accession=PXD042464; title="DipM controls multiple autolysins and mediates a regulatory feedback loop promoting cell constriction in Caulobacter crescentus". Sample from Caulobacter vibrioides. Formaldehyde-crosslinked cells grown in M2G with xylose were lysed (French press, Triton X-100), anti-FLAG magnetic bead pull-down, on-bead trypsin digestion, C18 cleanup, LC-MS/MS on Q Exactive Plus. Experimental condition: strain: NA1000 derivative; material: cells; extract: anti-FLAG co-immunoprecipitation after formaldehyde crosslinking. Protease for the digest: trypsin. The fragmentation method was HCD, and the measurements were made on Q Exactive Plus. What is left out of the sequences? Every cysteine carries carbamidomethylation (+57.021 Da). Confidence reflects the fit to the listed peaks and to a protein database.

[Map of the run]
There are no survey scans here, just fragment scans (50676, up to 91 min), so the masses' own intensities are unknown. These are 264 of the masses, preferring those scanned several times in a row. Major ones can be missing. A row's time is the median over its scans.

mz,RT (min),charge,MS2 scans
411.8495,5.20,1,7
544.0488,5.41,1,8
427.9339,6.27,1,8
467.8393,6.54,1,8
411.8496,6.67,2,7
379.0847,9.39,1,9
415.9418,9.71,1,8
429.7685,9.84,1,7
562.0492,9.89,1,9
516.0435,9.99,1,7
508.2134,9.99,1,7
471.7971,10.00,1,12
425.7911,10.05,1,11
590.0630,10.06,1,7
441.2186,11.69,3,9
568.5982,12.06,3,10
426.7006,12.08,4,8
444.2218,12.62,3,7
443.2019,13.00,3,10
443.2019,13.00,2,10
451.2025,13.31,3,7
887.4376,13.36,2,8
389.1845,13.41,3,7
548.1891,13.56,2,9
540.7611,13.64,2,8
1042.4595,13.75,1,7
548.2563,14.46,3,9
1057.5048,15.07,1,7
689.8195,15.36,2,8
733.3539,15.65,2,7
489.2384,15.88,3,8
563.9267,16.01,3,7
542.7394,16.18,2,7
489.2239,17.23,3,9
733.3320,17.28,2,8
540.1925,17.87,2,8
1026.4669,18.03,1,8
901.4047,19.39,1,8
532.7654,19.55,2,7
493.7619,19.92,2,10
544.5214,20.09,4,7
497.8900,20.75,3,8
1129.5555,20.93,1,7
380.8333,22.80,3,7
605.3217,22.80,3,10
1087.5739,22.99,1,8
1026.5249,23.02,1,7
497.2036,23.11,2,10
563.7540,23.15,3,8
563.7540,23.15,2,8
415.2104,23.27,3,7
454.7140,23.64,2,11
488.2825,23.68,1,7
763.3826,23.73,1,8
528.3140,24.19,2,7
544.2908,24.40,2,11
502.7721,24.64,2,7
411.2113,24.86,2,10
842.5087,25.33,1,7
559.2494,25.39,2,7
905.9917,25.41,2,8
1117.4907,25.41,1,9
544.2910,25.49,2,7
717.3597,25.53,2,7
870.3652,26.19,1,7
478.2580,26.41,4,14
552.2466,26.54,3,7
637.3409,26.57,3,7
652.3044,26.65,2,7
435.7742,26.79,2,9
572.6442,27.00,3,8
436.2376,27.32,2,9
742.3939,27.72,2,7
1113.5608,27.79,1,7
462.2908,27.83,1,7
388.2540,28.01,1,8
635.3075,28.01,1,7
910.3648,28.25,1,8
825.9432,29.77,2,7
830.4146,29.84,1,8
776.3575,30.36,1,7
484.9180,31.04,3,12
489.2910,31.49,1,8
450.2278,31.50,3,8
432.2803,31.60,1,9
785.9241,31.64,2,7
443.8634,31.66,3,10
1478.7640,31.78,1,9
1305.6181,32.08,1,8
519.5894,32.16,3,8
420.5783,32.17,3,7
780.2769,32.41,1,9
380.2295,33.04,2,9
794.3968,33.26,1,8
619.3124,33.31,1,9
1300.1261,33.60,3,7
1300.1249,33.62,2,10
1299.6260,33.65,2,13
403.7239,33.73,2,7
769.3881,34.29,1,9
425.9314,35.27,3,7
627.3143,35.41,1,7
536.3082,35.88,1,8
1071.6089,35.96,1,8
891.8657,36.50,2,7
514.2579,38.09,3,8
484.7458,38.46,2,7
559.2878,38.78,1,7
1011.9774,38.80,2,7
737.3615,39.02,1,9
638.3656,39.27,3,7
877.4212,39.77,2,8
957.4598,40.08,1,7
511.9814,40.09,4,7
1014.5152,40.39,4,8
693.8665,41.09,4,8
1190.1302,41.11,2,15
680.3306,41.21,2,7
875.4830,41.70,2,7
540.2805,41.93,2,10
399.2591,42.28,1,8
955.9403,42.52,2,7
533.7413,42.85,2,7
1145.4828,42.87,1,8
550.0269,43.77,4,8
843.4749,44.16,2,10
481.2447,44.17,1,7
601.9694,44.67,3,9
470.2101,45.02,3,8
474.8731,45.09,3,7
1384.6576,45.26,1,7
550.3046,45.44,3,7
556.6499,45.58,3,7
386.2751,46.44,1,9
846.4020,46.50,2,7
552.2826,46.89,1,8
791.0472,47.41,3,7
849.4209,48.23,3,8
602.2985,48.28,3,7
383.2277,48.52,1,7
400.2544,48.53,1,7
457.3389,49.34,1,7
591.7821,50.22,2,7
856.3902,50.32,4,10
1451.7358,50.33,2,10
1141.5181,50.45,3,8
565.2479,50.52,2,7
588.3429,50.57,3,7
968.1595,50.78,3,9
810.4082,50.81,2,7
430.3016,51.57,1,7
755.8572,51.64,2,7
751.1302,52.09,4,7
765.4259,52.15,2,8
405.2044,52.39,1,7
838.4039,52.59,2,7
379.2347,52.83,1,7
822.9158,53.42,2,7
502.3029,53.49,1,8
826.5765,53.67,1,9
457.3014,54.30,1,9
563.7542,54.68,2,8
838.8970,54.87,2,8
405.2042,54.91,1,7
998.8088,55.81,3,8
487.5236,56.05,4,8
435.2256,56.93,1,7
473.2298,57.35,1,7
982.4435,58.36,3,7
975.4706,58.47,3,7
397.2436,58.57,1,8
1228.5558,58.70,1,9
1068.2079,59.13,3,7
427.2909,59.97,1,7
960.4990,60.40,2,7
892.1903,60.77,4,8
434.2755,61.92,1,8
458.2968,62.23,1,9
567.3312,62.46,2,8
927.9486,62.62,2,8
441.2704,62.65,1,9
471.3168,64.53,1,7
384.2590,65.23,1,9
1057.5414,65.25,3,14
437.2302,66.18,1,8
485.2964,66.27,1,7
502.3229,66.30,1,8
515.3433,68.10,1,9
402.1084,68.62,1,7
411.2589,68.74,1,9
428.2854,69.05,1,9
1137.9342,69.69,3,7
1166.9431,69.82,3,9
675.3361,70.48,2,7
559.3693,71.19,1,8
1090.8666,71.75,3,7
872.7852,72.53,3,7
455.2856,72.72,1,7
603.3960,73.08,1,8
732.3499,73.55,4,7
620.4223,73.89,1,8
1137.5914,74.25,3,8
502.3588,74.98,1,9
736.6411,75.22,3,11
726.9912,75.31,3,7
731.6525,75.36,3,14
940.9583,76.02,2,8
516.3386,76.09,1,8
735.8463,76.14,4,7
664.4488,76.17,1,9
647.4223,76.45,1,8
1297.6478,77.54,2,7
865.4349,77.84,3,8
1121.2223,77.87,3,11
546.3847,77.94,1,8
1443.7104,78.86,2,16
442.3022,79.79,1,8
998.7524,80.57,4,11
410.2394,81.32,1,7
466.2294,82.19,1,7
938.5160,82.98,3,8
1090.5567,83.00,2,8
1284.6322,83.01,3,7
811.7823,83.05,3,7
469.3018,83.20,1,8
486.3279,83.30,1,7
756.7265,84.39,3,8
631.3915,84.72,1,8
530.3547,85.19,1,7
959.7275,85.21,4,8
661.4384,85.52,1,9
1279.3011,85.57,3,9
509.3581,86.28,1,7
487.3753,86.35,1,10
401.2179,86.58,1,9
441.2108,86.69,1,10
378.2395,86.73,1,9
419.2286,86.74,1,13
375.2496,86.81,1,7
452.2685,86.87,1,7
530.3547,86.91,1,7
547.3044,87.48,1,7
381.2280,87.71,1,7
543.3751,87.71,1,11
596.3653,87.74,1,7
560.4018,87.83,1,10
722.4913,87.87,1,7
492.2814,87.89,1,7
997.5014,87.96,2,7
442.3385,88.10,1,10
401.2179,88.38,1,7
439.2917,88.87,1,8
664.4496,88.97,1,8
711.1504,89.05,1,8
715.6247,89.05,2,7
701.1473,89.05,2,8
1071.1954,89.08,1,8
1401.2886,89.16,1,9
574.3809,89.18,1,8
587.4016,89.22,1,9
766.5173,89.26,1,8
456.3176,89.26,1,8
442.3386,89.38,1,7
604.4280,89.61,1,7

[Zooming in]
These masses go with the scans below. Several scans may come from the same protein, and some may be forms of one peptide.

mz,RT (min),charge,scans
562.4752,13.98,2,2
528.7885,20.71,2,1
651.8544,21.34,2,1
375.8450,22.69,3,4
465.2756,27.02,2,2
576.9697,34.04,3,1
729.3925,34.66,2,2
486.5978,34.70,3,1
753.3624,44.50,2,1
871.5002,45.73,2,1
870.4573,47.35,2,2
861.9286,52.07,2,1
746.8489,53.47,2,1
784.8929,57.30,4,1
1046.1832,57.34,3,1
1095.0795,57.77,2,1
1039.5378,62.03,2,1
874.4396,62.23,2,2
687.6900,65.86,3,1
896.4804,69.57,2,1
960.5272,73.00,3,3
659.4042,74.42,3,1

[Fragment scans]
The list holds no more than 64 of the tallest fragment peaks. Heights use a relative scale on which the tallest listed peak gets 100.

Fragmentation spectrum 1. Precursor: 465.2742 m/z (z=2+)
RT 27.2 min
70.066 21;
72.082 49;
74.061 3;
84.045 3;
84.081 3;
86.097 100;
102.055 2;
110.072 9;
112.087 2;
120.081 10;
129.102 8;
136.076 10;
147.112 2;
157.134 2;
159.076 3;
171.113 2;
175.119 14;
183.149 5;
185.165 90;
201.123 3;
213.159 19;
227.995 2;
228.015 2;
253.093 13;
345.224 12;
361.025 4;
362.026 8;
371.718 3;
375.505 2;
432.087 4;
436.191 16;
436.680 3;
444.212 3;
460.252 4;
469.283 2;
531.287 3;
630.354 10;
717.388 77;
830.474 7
Potential peptides:
1) VISGLDAVR (99%)
From: peptidylprolyl isomerase (CCNA_01654, A0A0H3C747)
Peak assignments:
72.08  imm V
86.10  imm L/I
112.09  imm R-NH3
171.11  internal GL
175.12  y1
185.17  a2
201.12  internal IS
213.16  b2
345.22  y3
460.25  y4
630.35  y6
717.39  y7
830.47  y8

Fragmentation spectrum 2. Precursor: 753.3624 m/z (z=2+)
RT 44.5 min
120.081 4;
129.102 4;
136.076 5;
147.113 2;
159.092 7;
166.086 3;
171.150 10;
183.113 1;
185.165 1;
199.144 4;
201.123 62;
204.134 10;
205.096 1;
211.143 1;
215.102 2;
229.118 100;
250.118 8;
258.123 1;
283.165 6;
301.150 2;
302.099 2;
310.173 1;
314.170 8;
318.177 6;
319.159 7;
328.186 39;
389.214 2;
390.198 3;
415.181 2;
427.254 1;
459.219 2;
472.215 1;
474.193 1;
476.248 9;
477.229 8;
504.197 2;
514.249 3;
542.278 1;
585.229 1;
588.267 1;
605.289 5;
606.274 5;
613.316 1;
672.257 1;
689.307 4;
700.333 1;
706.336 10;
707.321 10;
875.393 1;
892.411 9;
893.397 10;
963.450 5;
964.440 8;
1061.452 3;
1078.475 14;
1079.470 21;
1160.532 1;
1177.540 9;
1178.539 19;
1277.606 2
Potential peptides:
1) DLVVDAWTESANGK at M+1 (90%)
From: Zinc dependent phospholipase C/S1-P1 nuclease-family protein (CCNA_01183, A0A0H3C6P5)
Peak assignments:
129.10  y1-H2O
147.11  y1
159.09  imm W
171.15  internal VV-CO
199.14  internal VV
201.12  a2
204.13  y2
215.10  internal VD
229.12  b2
258.12  internal AW
301.15  y3-NH3
310.17  b3-H2O
314.17  internal VVD
318.18  y3
328.19  b3
389.21  y4
427.25  b4
459.22  y5-NH3
472.22  internal VDAW
476.25  y5
542.28  b5
588.27  y6-NH3
605.29  y6
613.32  b6
689.31  y7-NH3
706.34  y7
875.39  y8-NH3
892.41  y8
963.45  y9
1061.45  y10-NH3
1078.48  y10
1079.47  y10 13C
1160.53  y11-NH3
1177.54  y11
1178.54  y11 13C

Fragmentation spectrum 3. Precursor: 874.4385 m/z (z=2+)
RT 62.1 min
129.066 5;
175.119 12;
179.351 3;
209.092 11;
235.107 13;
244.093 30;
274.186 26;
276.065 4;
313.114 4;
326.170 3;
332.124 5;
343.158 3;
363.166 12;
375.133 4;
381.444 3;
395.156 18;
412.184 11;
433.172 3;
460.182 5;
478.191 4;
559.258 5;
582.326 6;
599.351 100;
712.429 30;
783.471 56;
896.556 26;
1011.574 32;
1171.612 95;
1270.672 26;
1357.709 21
Potential peptides:
1) GADFSVCDIALPVEVR (99%)
From: peptidylprolyl isomerase (CCNA_01654, A0A0H3C747)
Peak assignments:
129.07  b2
175.12  y1
235.11  internal FS
244.09  b3
274.19  y2
276.07  internal CD
326.17  internal PVE
375.13  internal VCD
460.18  b5-H2O
478.19  b5
559.26  b6-H2O
582.33  y5-NH3
599.35  y5
712.43  y6
783.47  y7
896.56  y8
1011.57  y9
1171.61  y10
1270.67  y11
1357.71  y12

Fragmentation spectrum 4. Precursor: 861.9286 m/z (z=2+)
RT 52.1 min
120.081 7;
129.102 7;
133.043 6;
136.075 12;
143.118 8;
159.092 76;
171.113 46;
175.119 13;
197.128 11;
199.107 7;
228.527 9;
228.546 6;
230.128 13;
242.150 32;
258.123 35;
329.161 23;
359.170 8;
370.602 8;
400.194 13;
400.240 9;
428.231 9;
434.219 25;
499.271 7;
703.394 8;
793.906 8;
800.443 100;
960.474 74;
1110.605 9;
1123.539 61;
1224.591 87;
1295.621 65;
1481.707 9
Potential peptides:
1) VAAWATYCPGVIGMAR (99%)
From: peptidylprolyl isomerase (CCNA_01654, A0A0H3C747)
Peak assignments:
133.04  imm C(cam)
136.08  imm Y
143.12  a2
159.09  imm W
171.11  b2
175.12  y1
230.13  internal AW-CO
242.15  b3
258.12  internal AW
329.16  internal AAW
359.17  internal WAT
428.23  b4
434.22  y4
499.27  b5
703.39  y7
800.44  y8
960.47  y9
1123.54  y10
1224.59  y11
1295.62  y12
1481.71  y13

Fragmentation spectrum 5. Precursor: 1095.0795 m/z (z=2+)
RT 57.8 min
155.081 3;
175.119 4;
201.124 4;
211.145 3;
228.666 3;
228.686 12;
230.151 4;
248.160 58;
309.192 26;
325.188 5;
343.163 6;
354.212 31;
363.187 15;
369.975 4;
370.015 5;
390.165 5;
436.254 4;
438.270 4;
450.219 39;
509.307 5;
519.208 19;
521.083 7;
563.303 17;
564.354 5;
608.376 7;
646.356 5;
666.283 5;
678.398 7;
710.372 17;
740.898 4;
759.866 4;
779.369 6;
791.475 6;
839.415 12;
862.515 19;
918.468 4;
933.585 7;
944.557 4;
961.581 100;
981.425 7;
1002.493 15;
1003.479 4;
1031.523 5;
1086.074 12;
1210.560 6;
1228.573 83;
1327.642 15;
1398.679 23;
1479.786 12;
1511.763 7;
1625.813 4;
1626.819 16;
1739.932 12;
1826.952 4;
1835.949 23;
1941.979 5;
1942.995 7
Potential peptides:
1) KGPAPLNLAVPEYEFLSDTK (99%)
From: Ubiquinol-cytochrome c reductase iron-sulfur subunit (CCNA_00505, A0A0H3C5K1)
Peak assignments:
155.08  internal GP
201.12  internal LS
211.15  internal PL
230.15  y2-H2O
248.16  y2
325.19  internal PLN
354.21  b4
363.19  y3
390.17  internal PEY
438.27  internal PLNL
450.22  y4
509.31  internal PLNLA
519.21  internal PEYE
563.30  y5
564.35  b6
608.38  internal PLNLAV
678.40  b7
710.37  y6
791.48  b8
839.42  y7
862.52  b9
918.47  y16++
933.59  a10
944.56  b10-NH3
961.58  b10
1086.07  precursor-H2O++
1210.56  y10-H2O
1228.57  y10
1327.64  y11
1398.68  y12
1479.79  b14
1511.76  y13
1625.81  y14
1739.93  b16
1826.95  b17
1835.95  y16
1941.98  b18
1943.00  b18 13C

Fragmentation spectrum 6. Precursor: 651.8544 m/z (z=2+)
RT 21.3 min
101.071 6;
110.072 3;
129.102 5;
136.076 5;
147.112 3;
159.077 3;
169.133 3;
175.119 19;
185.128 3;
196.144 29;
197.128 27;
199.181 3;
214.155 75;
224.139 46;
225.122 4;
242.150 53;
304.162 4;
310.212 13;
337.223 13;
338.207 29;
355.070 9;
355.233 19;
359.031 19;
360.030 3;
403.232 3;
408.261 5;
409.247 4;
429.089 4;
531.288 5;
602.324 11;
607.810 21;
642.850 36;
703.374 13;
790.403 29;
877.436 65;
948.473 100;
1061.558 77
Potential peptides:
1) QLIASSTAQVER (99%)
From: Methyl-accepting chemotaxis protein (CCNA_01727, A0A0H3C7A0)
Peak assignments:
101.07  a1
159.08  internal AS
175.12  y1
185.13  internal IA
214.16  a2
224.14  b2-H2O
225.12  b2-NH3
242.15  b2
304.16  y2
337.22  b3-H2O
338.21  b3-NH3
355.23  b3
403.23  y3
408.26  b4-H2O
409.25  b4-NH3
531.29  y4
602.32  y5
642.85  precursor-H2O++
703.37  y6
790.40  y7
877.44  y8
948.47  y9
1061.56  y10

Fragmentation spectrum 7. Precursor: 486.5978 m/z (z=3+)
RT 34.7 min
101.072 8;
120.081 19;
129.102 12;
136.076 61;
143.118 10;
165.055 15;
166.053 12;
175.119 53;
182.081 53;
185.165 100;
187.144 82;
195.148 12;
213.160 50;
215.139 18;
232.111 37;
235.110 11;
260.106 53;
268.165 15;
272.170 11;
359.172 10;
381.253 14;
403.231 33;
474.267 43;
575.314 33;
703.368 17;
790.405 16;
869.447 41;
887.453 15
Potential peptides:
1) VIVCVPSGATAVER (99%)
From: Cell shape-determining protein MreB (mreB, A0A0H3C7V4)
Peak assignments:
175.12  y1
185.17  a2
195.15  b2-H2O
213.16  b2
232.11  internal VC-CO
260.11  internal VC
359.17  internal VCV
403.23  y3
474.27  y4
575.31  y5
703.37  y7
790.41  y8
869.45  y9-H2O
887.45  y9

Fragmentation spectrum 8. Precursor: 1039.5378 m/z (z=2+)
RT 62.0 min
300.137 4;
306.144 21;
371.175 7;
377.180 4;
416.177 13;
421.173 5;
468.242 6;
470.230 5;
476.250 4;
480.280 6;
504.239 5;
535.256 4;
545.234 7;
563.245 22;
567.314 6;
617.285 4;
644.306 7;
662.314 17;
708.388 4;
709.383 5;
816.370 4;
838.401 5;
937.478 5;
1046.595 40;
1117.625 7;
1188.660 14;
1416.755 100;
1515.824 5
Potential peptides:
1) AADTGFVPMAAPAGLEVGYIK (90%)
From: peptidylprolyl isomerase (CCNA_01654, A0A0H3C747)
Peak assignments:
300.14  internal PMA
306.14  internal TGF
371.18  internal PMAA
416.18  b5
421.17  internal DTGF
468.24  internal PAGLE
480.28  y4
545.23  b6-H2O
563.25  b6
567.31  internal PAGLEV
644.31  b7-H2O
662.31  b7
708.39  y6
1046.60  y10
1117.63  y11
1188.66  y12
1416.76  y14
1515.82  y15

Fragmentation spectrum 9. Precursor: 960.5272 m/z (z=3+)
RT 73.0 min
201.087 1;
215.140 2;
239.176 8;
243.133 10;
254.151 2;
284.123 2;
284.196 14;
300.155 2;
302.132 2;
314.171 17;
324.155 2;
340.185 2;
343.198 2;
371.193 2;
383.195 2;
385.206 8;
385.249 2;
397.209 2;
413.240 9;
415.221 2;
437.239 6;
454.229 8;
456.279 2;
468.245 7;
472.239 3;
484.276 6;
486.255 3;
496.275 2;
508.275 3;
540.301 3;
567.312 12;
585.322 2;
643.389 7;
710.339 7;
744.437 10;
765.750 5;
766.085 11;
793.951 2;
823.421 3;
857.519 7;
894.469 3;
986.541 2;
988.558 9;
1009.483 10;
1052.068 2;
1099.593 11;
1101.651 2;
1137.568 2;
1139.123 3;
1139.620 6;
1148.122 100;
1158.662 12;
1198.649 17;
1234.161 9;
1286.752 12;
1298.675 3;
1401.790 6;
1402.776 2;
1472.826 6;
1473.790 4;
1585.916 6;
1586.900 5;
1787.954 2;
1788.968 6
Potential peptides:
1) VALEATPPELASDIADKGIMLTGGGALLR (99%)
From: Cell shape-determining protein MreB (mreB, A0A0H3C7V4)
Peak assignments:
201.09  internal EA
215.14  internal LT
243.13  internal LE
284.12  internal EAT-H2O
284.20  b3
300.16  internal DIA
302.13  internal EAT
314.17  internal ALE
324.16  internal PPE
340.19  internal PEL
385.21  internal ALEA
413.24  b4
415.22  internal LEAT
437.24  internal PPEL
456.28  a5
484.28  b5
508.28  internal PPELA
567.31  b6-H2O
585.32  b6
643.39  y7
744.44  y8
857.52  y9
986.54  y20++
988.56  y10
1099.59  y22++
1101.65  y11
1139.12  y23-H2O++
1139.62  y23-NH3++
1148.12  y23++
1158.66  y12
1198.65  y24++
1234.16  y25++
1286.75  y13
1298.68  y26++
1401.79  y14
1472.83  y15
1585.92  y16
1787.95  y18

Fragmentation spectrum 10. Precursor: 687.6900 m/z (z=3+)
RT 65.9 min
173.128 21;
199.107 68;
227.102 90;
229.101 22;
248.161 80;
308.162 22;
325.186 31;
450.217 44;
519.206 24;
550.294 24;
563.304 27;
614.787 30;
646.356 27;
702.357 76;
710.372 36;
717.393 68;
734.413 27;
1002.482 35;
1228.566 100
Relative to scan 5, this peptide measures about 128.10 Da lighter. Recurring here: that scan's y2, y4, y5, y6 and y10. Shifted by that mass: that scan's b7 to 550.29 (b6 here), b9 to 734.41 (b8 here).
Potential peptides:
1) GPAPLNLAVPEYEFLSDTK (90%)
From: Ubiquinol-cytochrome c reductase iron-sulfur subunit (CCNA_00505, A0A0H3C5K1)
Peak assignments:
199.11  internal PE-CO
227.10  internal PE
248.16  y2
325.19  internal PLN
450.22  y4
519.21  internal PEYE
550.29  b6
563.30  y5
614.79  y10++
646.36  b7-NH3
710.37  y6
717.39  b8-NH3
734.41  b8
1002.48  y8
1228.57  y10

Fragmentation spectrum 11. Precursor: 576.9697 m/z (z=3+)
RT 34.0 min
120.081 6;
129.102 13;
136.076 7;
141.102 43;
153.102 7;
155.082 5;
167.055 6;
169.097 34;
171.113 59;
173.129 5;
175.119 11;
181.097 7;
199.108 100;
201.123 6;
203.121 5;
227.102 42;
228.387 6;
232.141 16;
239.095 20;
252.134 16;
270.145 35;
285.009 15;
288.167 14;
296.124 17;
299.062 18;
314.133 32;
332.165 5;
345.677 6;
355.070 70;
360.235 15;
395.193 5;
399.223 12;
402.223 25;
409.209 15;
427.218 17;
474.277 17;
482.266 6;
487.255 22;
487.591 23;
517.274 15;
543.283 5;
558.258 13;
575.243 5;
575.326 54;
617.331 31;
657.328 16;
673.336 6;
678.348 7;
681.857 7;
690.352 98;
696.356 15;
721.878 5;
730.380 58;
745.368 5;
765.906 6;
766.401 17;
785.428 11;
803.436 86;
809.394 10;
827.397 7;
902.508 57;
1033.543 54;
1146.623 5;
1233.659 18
Potential peptides:
1) TPAPESIMVIDTNKGR (99%)
From: peptidylprolyl isomerase (CCNA_01654, A0A0H3C747)
Peak assignments:
141.10  internal PA-CO
169.10  internal PA
171.11  a2
173.13  internal SI-CO
175.12  y1
181.10  b2-H2O
199.11  b2
201.12  internal SI
227.10  internal PE
232.14  y2
252.13  b3-H2O
270.15  b3
288.17  y5++
296.12  internal PES-H2O
314.13  internal PES
332.17  internal SIM
345.68  y6++
360.24  y3
395.19  internal PAPE
402.22  y7++
427.22  internal PESI
474.28  y4
487.26  y13+++
487.59  y13+++ 13C
517.27  y9++
543.28  y15+++
558.26  internal PESIM
575.33  y5
617.33  y11++
657.33  internal PESIMV
678.35  b7-H2O
681.86  y12++
690.35  y6
696.36  b7
721.88  y13-NH3++
730.38  y13++
765.91  y14++
785.43  y7-H2O
803.44  y7
809.39  b8-H2O
827.40  b8
902.51  y8
1033.54  y9
1146.62  y10
1233.66  y11

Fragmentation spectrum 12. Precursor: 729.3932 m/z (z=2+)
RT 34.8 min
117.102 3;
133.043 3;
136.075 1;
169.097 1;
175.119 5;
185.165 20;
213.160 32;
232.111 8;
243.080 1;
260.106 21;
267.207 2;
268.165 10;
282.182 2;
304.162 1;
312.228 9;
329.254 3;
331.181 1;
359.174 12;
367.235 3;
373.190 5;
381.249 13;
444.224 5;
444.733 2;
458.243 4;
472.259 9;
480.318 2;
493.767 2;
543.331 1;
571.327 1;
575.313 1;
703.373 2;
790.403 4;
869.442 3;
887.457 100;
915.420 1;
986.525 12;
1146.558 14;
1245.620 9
The same neutral mass as scan 7, in a different charge state and at about the same time. The peaks in common include scan 7's b2, y1, y5, y7, y8 and y9.
Potential peptides:
1) VIVCVPSGATAVER (99%)
From: Cell shape-determining protein MreB (mreB, A0A0H3C7V4)
Peak assignments:
133.04  imm C(cam)
175.12  y1
185.17  a2
213.16  b2
232.11  internal VC-CO
260.11  internal VC
304.16  y2
312.23  b3
359.17  internal VCV
373.19  internal IVC
472.26  b4
493.77  y10++
543.33  a5
571.33  b5
575.31  y5
703.37  y7
790.40  y8
869.44  y9-H2O
887.46  y9
986.53  y10
1146.56  y11
1245.62  y12

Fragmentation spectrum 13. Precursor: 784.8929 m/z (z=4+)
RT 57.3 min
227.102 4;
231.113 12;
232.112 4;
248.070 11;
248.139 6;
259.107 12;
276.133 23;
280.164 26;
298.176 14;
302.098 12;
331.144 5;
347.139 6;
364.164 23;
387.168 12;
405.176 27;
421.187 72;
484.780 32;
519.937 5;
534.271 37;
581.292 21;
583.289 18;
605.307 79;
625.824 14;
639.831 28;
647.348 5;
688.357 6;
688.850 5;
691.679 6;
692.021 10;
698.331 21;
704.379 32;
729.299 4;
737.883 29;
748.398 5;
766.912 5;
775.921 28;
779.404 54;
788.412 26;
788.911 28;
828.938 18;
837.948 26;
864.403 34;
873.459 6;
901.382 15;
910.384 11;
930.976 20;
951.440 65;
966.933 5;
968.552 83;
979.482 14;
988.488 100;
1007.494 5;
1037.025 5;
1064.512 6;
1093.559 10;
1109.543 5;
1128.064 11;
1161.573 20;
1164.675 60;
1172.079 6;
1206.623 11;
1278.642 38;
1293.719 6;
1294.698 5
Potential peptides:
1) GLDAEIRDHTGLPVTVADDPLSCVALGCGK (99%)
From: Cell shape-determining protein MreB (mreB, A0A0H3C7V4)
Peak assignments:
248.07  internal SC
280.16  internal PVT-H2O
298.18  internal PVT
302.10  internal ADD
331.14  internal CVA
347.14  y3-NH3
364.16  y3
421.19  y4
534.27  y5
581.29  y11++
583.29  b11++
605.31  y6
639.83  b12++
688.36  b13++
691.68  b20+++
704.38  y7
737.88  b14++
779.40  b15-H2O++
788.41  b15++
788.91  b15++ 13C
828.94  b16-H2O++
837.95  b16++
864.40  y8
873.46  b17++
930.98  b18++
951.44  y9
979.48  b19-H2O++
988.49  b19++
1007.49  b9
1037.03  b20++
1064.51  y10
1093.56  b21++
1128.06  b22-H2O++
1161.57  y11
1278.64  b12
Likely interfering peptide: QFEPVPQLLENVR [z=2] - b2 276.13, b3 405.18, y8 968.55, y10 1164.68, y11 1293.72

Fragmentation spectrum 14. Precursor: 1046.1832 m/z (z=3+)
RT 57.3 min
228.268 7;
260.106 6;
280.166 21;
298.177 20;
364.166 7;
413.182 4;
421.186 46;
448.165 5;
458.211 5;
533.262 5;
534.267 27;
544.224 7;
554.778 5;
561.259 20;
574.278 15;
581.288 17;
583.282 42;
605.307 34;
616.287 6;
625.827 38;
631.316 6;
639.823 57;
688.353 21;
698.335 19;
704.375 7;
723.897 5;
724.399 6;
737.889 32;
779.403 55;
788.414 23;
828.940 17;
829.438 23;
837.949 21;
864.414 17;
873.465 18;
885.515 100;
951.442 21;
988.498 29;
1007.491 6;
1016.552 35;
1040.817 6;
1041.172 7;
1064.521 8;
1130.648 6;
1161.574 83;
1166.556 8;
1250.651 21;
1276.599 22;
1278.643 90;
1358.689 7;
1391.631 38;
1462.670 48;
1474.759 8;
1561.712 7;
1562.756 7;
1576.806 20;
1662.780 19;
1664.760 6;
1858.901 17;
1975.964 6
Same neutral mass as scan 13, at another charge and at about the same time. Shared peaks include that scan's y5, y6, y7, y8, y9, y10, y11 and y11++.
Potential peptides:
1) GLDAEIRDHTGLPVTVADDPLSCVALGCGK (99%)
From: Cell shape-determining protein MreB (mreB, A0A0H3C7V4)
Peak assignments:
260.11  internal CV
280.17  internal PVT-H2O
298.18  internal PVT
364.17  y3
421.19  y4
534.27  y5
554.78  b10++
574.28  b11-H2O++
581.29  y11++
583.28  b11++
605.31  y6
631.32  b12-NH3++
639.82  b12++
688.35  b13++
704.38  y7
737.89  b14++
779.40  b15-H2O++
788.41  b15++
828.94  b16-H2O++
829.44  b16-NH3++
837.95  b16++
864.41  y8
873.47  b17++
951.44  y9
988.50  b19++
1007.49  b9
1064.52  y10
1161.57  y11
1250.65  a12
1276.60  y12
1278.64  b12
1358.69  b26++
1391.63  y13
1462.67  y14
1474.76  b14
1561.71  y15
1662.78  y16
1858.90  y18
1975.96  b19

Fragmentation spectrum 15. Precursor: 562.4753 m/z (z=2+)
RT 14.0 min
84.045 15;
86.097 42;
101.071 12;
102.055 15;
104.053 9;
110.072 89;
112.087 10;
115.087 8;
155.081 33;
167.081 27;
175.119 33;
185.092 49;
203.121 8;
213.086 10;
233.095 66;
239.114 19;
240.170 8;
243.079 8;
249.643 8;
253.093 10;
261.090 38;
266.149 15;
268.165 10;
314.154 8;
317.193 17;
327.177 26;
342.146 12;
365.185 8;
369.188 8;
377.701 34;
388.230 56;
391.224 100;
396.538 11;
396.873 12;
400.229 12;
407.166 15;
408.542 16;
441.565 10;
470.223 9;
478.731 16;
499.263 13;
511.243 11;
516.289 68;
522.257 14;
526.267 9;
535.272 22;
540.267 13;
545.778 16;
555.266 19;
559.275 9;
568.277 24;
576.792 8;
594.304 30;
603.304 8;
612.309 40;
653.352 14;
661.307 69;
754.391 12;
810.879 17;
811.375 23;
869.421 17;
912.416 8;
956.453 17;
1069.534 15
Potential peptides: not identified

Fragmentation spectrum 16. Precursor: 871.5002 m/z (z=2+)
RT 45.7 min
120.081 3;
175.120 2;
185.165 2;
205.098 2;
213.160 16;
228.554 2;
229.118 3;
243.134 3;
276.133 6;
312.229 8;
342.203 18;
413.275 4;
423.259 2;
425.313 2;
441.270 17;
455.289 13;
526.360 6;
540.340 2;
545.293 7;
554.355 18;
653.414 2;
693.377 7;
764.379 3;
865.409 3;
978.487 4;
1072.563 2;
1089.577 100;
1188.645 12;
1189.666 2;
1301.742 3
Potential peptides:
1) VLVELVPEVAPNHVAR (90%)
From: peptidylprolyl isomerase (CCNA_01654, A0A0H3C747)
Peak assignments:
175.12  y1
185.17  a2
213.16  b2
229.12  internal VE
243.13  internal EL
312.23  b3
342.20  internal LVE
413.28  a4
423.26  b4-H2O
441.27  b4
455.29  internal LVEL
526.36  a5
545.29  y10++
554.36  b5
653.41  b6
693.38  y6
1072.56  y10-NH3
1089.58  y10
1188.65  y11
1301.74  y12

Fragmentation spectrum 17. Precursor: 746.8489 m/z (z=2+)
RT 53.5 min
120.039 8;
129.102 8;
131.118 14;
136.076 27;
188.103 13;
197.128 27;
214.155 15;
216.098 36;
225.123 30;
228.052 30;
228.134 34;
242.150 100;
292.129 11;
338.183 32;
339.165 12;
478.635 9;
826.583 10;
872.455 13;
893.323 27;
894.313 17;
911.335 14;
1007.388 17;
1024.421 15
Potential peptides: unknown

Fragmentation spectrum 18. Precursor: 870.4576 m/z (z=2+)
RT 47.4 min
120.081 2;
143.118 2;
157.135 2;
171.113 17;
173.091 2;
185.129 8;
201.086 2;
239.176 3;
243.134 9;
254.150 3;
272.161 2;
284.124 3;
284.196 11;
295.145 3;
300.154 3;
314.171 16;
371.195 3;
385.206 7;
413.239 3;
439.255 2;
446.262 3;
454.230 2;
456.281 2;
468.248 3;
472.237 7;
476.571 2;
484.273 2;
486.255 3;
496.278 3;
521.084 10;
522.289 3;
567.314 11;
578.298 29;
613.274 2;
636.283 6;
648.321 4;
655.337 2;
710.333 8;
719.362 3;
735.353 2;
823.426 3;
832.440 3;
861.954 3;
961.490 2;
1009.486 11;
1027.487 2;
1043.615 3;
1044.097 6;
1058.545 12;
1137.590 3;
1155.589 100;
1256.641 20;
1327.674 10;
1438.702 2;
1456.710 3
Against scan 9, this peptide measures about 1139.66 Da lighter. Recurring here: that scan's b3, b4 and b5. Moved by the same mass, divided by the ion's charge: that scan's y16 to 446.26 (y4 here), y23++ to 578.30 (y11++ here).
Potential peptides:
1) VALEATPPELASDIADK (99%)
From: Cell shape-determining protein MreB (mreB, A0A0H3C7V4)
Peak assignments:
143.12  a2
157.14  internal AL-CO
171.11  b2
173.09  internal AT
185.13  internal AL
201.09  internal EA
243.13  internal LE
254.15  internal LAS-H2O
272.16  internal LAS
284.20  b3
300.15  internal DIA
314.17  internal ALE
385.21  internal ALEA
413.24  b4
446.26  y4
456.28  a5
472.24  y9-H2O++
484.27  b5
567.31  b6-H2O
578.30  y11++
648.32  y6
655.34  y13-H2O++
719.36  y7
832.44  y8
861.95  precursor-NH3++
961.49  y9
1058.55  y10
1137.59  y11-H2O
1155.59  y11
1256.64  y12
1327.67  y13
1438.70  y14-H2O
1456.71  y14

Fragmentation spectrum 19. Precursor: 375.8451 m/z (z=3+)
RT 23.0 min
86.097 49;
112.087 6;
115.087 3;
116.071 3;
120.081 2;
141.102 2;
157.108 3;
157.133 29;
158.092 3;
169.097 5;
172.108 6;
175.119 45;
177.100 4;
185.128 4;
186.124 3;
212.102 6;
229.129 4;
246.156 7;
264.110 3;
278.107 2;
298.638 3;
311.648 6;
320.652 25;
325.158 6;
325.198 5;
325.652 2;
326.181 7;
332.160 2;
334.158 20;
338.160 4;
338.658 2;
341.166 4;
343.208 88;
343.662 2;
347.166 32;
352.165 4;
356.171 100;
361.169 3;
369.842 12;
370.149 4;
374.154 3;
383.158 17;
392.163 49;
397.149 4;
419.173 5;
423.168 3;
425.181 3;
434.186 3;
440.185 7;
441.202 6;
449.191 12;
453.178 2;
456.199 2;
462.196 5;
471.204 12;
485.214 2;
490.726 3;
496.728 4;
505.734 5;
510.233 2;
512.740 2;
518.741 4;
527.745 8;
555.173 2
Potential peptides: no confident match

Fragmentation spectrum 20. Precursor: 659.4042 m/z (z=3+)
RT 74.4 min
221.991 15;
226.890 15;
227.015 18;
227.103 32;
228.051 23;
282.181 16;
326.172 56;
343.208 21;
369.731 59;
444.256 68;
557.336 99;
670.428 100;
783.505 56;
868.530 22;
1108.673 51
Potential peptides:
1) MKITPLAIPEVLLITPAR (90%)
From: dTDP-4-dehydrorhamnose 3,5-epimerase (CCNA_03748, A0A0H3CD10)
Peak assignments:
227.10  internal PE
282.18  internal PLA
326.17  internal PEV
343.21  y3
444.26  y4
557.34  y5
670.43  y6
783.51  y7
868.53  b8
1108.67  y10

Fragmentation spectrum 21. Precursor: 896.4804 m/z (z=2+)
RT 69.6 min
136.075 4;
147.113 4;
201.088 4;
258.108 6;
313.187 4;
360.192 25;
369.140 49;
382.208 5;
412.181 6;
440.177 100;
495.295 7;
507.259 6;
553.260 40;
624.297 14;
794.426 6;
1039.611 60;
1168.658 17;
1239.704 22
Potential peptides:
1) (-17.03)-QAADALAEPVGQIVEAVK (90%)
From: Cell shape-determining protein MreB (mreB, A0A0H3C7V4)
Peak assignments:
147.11  y1
201.09  internal AE
258.11  internal AAD
369.14  b4
382.21  internal PVGQ
412.18  a5
440.18  b5
495.30  internal PVGQI
553.26  b6
624.30  b7
1039.61  y10
1168.66  y11
1239.70  y12

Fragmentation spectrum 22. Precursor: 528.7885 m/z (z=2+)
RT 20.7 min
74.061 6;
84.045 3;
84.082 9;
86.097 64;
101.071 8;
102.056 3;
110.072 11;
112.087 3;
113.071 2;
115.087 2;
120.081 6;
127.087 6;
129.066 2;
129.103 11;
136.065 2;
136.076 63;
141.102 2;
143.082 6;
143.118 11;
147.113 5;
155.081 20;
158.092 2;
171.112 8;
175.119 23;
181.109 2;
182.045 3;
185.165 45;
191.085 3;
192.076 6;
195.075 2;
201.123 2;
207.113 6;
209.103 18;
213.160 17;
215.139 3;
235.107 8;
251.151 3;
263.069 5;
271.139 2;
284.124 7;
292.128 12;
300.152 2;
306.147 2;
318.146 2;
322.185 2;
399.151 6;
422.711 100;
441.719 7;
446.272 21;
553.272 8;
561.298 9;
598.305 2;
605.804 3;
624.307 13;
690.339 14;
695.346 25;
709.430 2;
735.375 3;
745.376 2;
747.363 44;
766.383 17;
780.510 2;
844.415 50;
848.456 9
Potential peptides:
1) IVPGEDGTLR (99%)
From: DUF6265 domain-containing protein (CCNA_02542, A0A0H3CAS7)
Peak assignments:
74.06  imm T
84.05  imm E-H2O
86.10  imm L/I
102.06  imm E
112.09  imm R-NH3
127.09  internal PG-CO
155.08  internal PG
158.09  y1-NH3
175.12  y1
185.17  a2
213.16  b2
215.14  internal TL
284.12  internal PGE
399.15  internal PGED
422.71  y8++
446.27  y4
561.30  y5
690.34  y6
747.36  y7
844.42  y8
Likely interfering peptide: GAYAAAYNTR [z=2] - b2 129.07, b3 292.13, y4 553.27, y5 624.31, y6 695.35, y7 766.38

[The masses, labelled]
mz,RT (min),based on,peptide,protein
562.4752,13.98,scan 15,no label,-
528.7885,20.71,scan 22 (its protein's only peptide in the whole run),IVPGEDGTLR,DUF6265 domain-containing protein (A0A0H3CAS7) (rests on one peptide)
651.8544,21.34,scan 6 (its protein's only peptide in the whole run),QLIASSTAQVER,Methyl-accepting chemotaxis protein (A0A0H3C7A0) (rests on one peptide)
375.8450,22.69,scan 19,no label,-
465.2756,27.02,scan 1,VISGLDAVR,peptidylprolyl isomerase (A0A0H3C747)
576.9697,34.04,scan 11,TPAPESIMVIDTNKGR,peptidylprolyl isomerase (A0A0H3C747)
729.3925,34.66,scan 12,VIVCVPSGATAVER,mreB
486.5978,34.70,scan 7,VIVCVPSGATAVER,mreB
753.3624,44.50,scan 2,DLVVDAWTESANGK at M+1,Zinc dependent phospholipase C/S1-P1 nuclease-family protein (A0A0H3C6P5)
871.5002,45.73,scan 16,VLVELVPEVAPNHVAR,peptidylprolyl isomerase (A0A0H3C747)
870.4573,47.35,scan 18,VALEATPPELASDIADK,mreB
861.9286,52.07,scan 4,VAAWATYCPGVIGMAR,peptidylprolyl isomerase (A0A0H3C747)
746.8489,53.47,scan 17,no label,-
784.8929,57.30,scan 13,GLDAEIRDHTGLPVTVADDPLSCVALGCGK,mreB
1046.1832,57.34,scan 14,GLDAEIRDHTGLPVTVADDPLSCVALGCGK,mreB
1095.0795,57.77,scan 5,KGPAPLNLAVPEYEFLSDTK,Ubiquinol-cytochrome c reductase iron-sulfur subunit (A0A0H3C5K1)
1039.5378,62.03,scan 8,AADTGFVPMAAPAGLEVGYIK,peptidylprolyl isomerase (A0A0H3C747)
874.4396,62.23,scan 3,GADFSVCDIALPVEVR,peptidylprolyl isomerase (A0A0H3C747)
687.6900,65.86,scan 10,GPAPLNLAVPEYEFLSDTK,Ubiquinol-cytochrome c reductase iron-sulfur subunit (A0A0H3C5K1)
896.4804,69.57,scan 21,(-17.03)-QAADALAEPVGQIVEAVK,mreB
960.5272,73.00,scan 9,VALEATPPELASDIADKGIMLTGGGALLR,mreB
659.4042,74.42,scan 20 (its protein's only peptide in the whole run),MKITPLAIPEVLLITPAR,"dTDP-4-dehydrorhamnose 3,5-epimerase (A0A0H3CD10) (rests on one peptide)"

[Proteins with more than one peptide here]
- Scans 1, 3, 4, 8, 11 and 16: 6 peptides of peptidylprolyl isomerase (CCNA_01654, A0A0H3C747). These scans cover residues 37-68, 119-139, 159-174, 205-213 and 267-282 of its 282 residues.
- Scans 5 and 10: 2 peptides of Ubiquinol-cytochrome c reductase iron-sulfur subunit (CCNA_00505, A0A0H3C5K1). These scans cover residues 160-179 of its 183 residues.
- Scans 7, 9, 12, 13, 14, 18 and 21: 5 peptides of Cell shape-determining protein MreB (mreB, A0A0H3C7V4). These scans cover residues 107-120 and 254-330 of its 347 residues.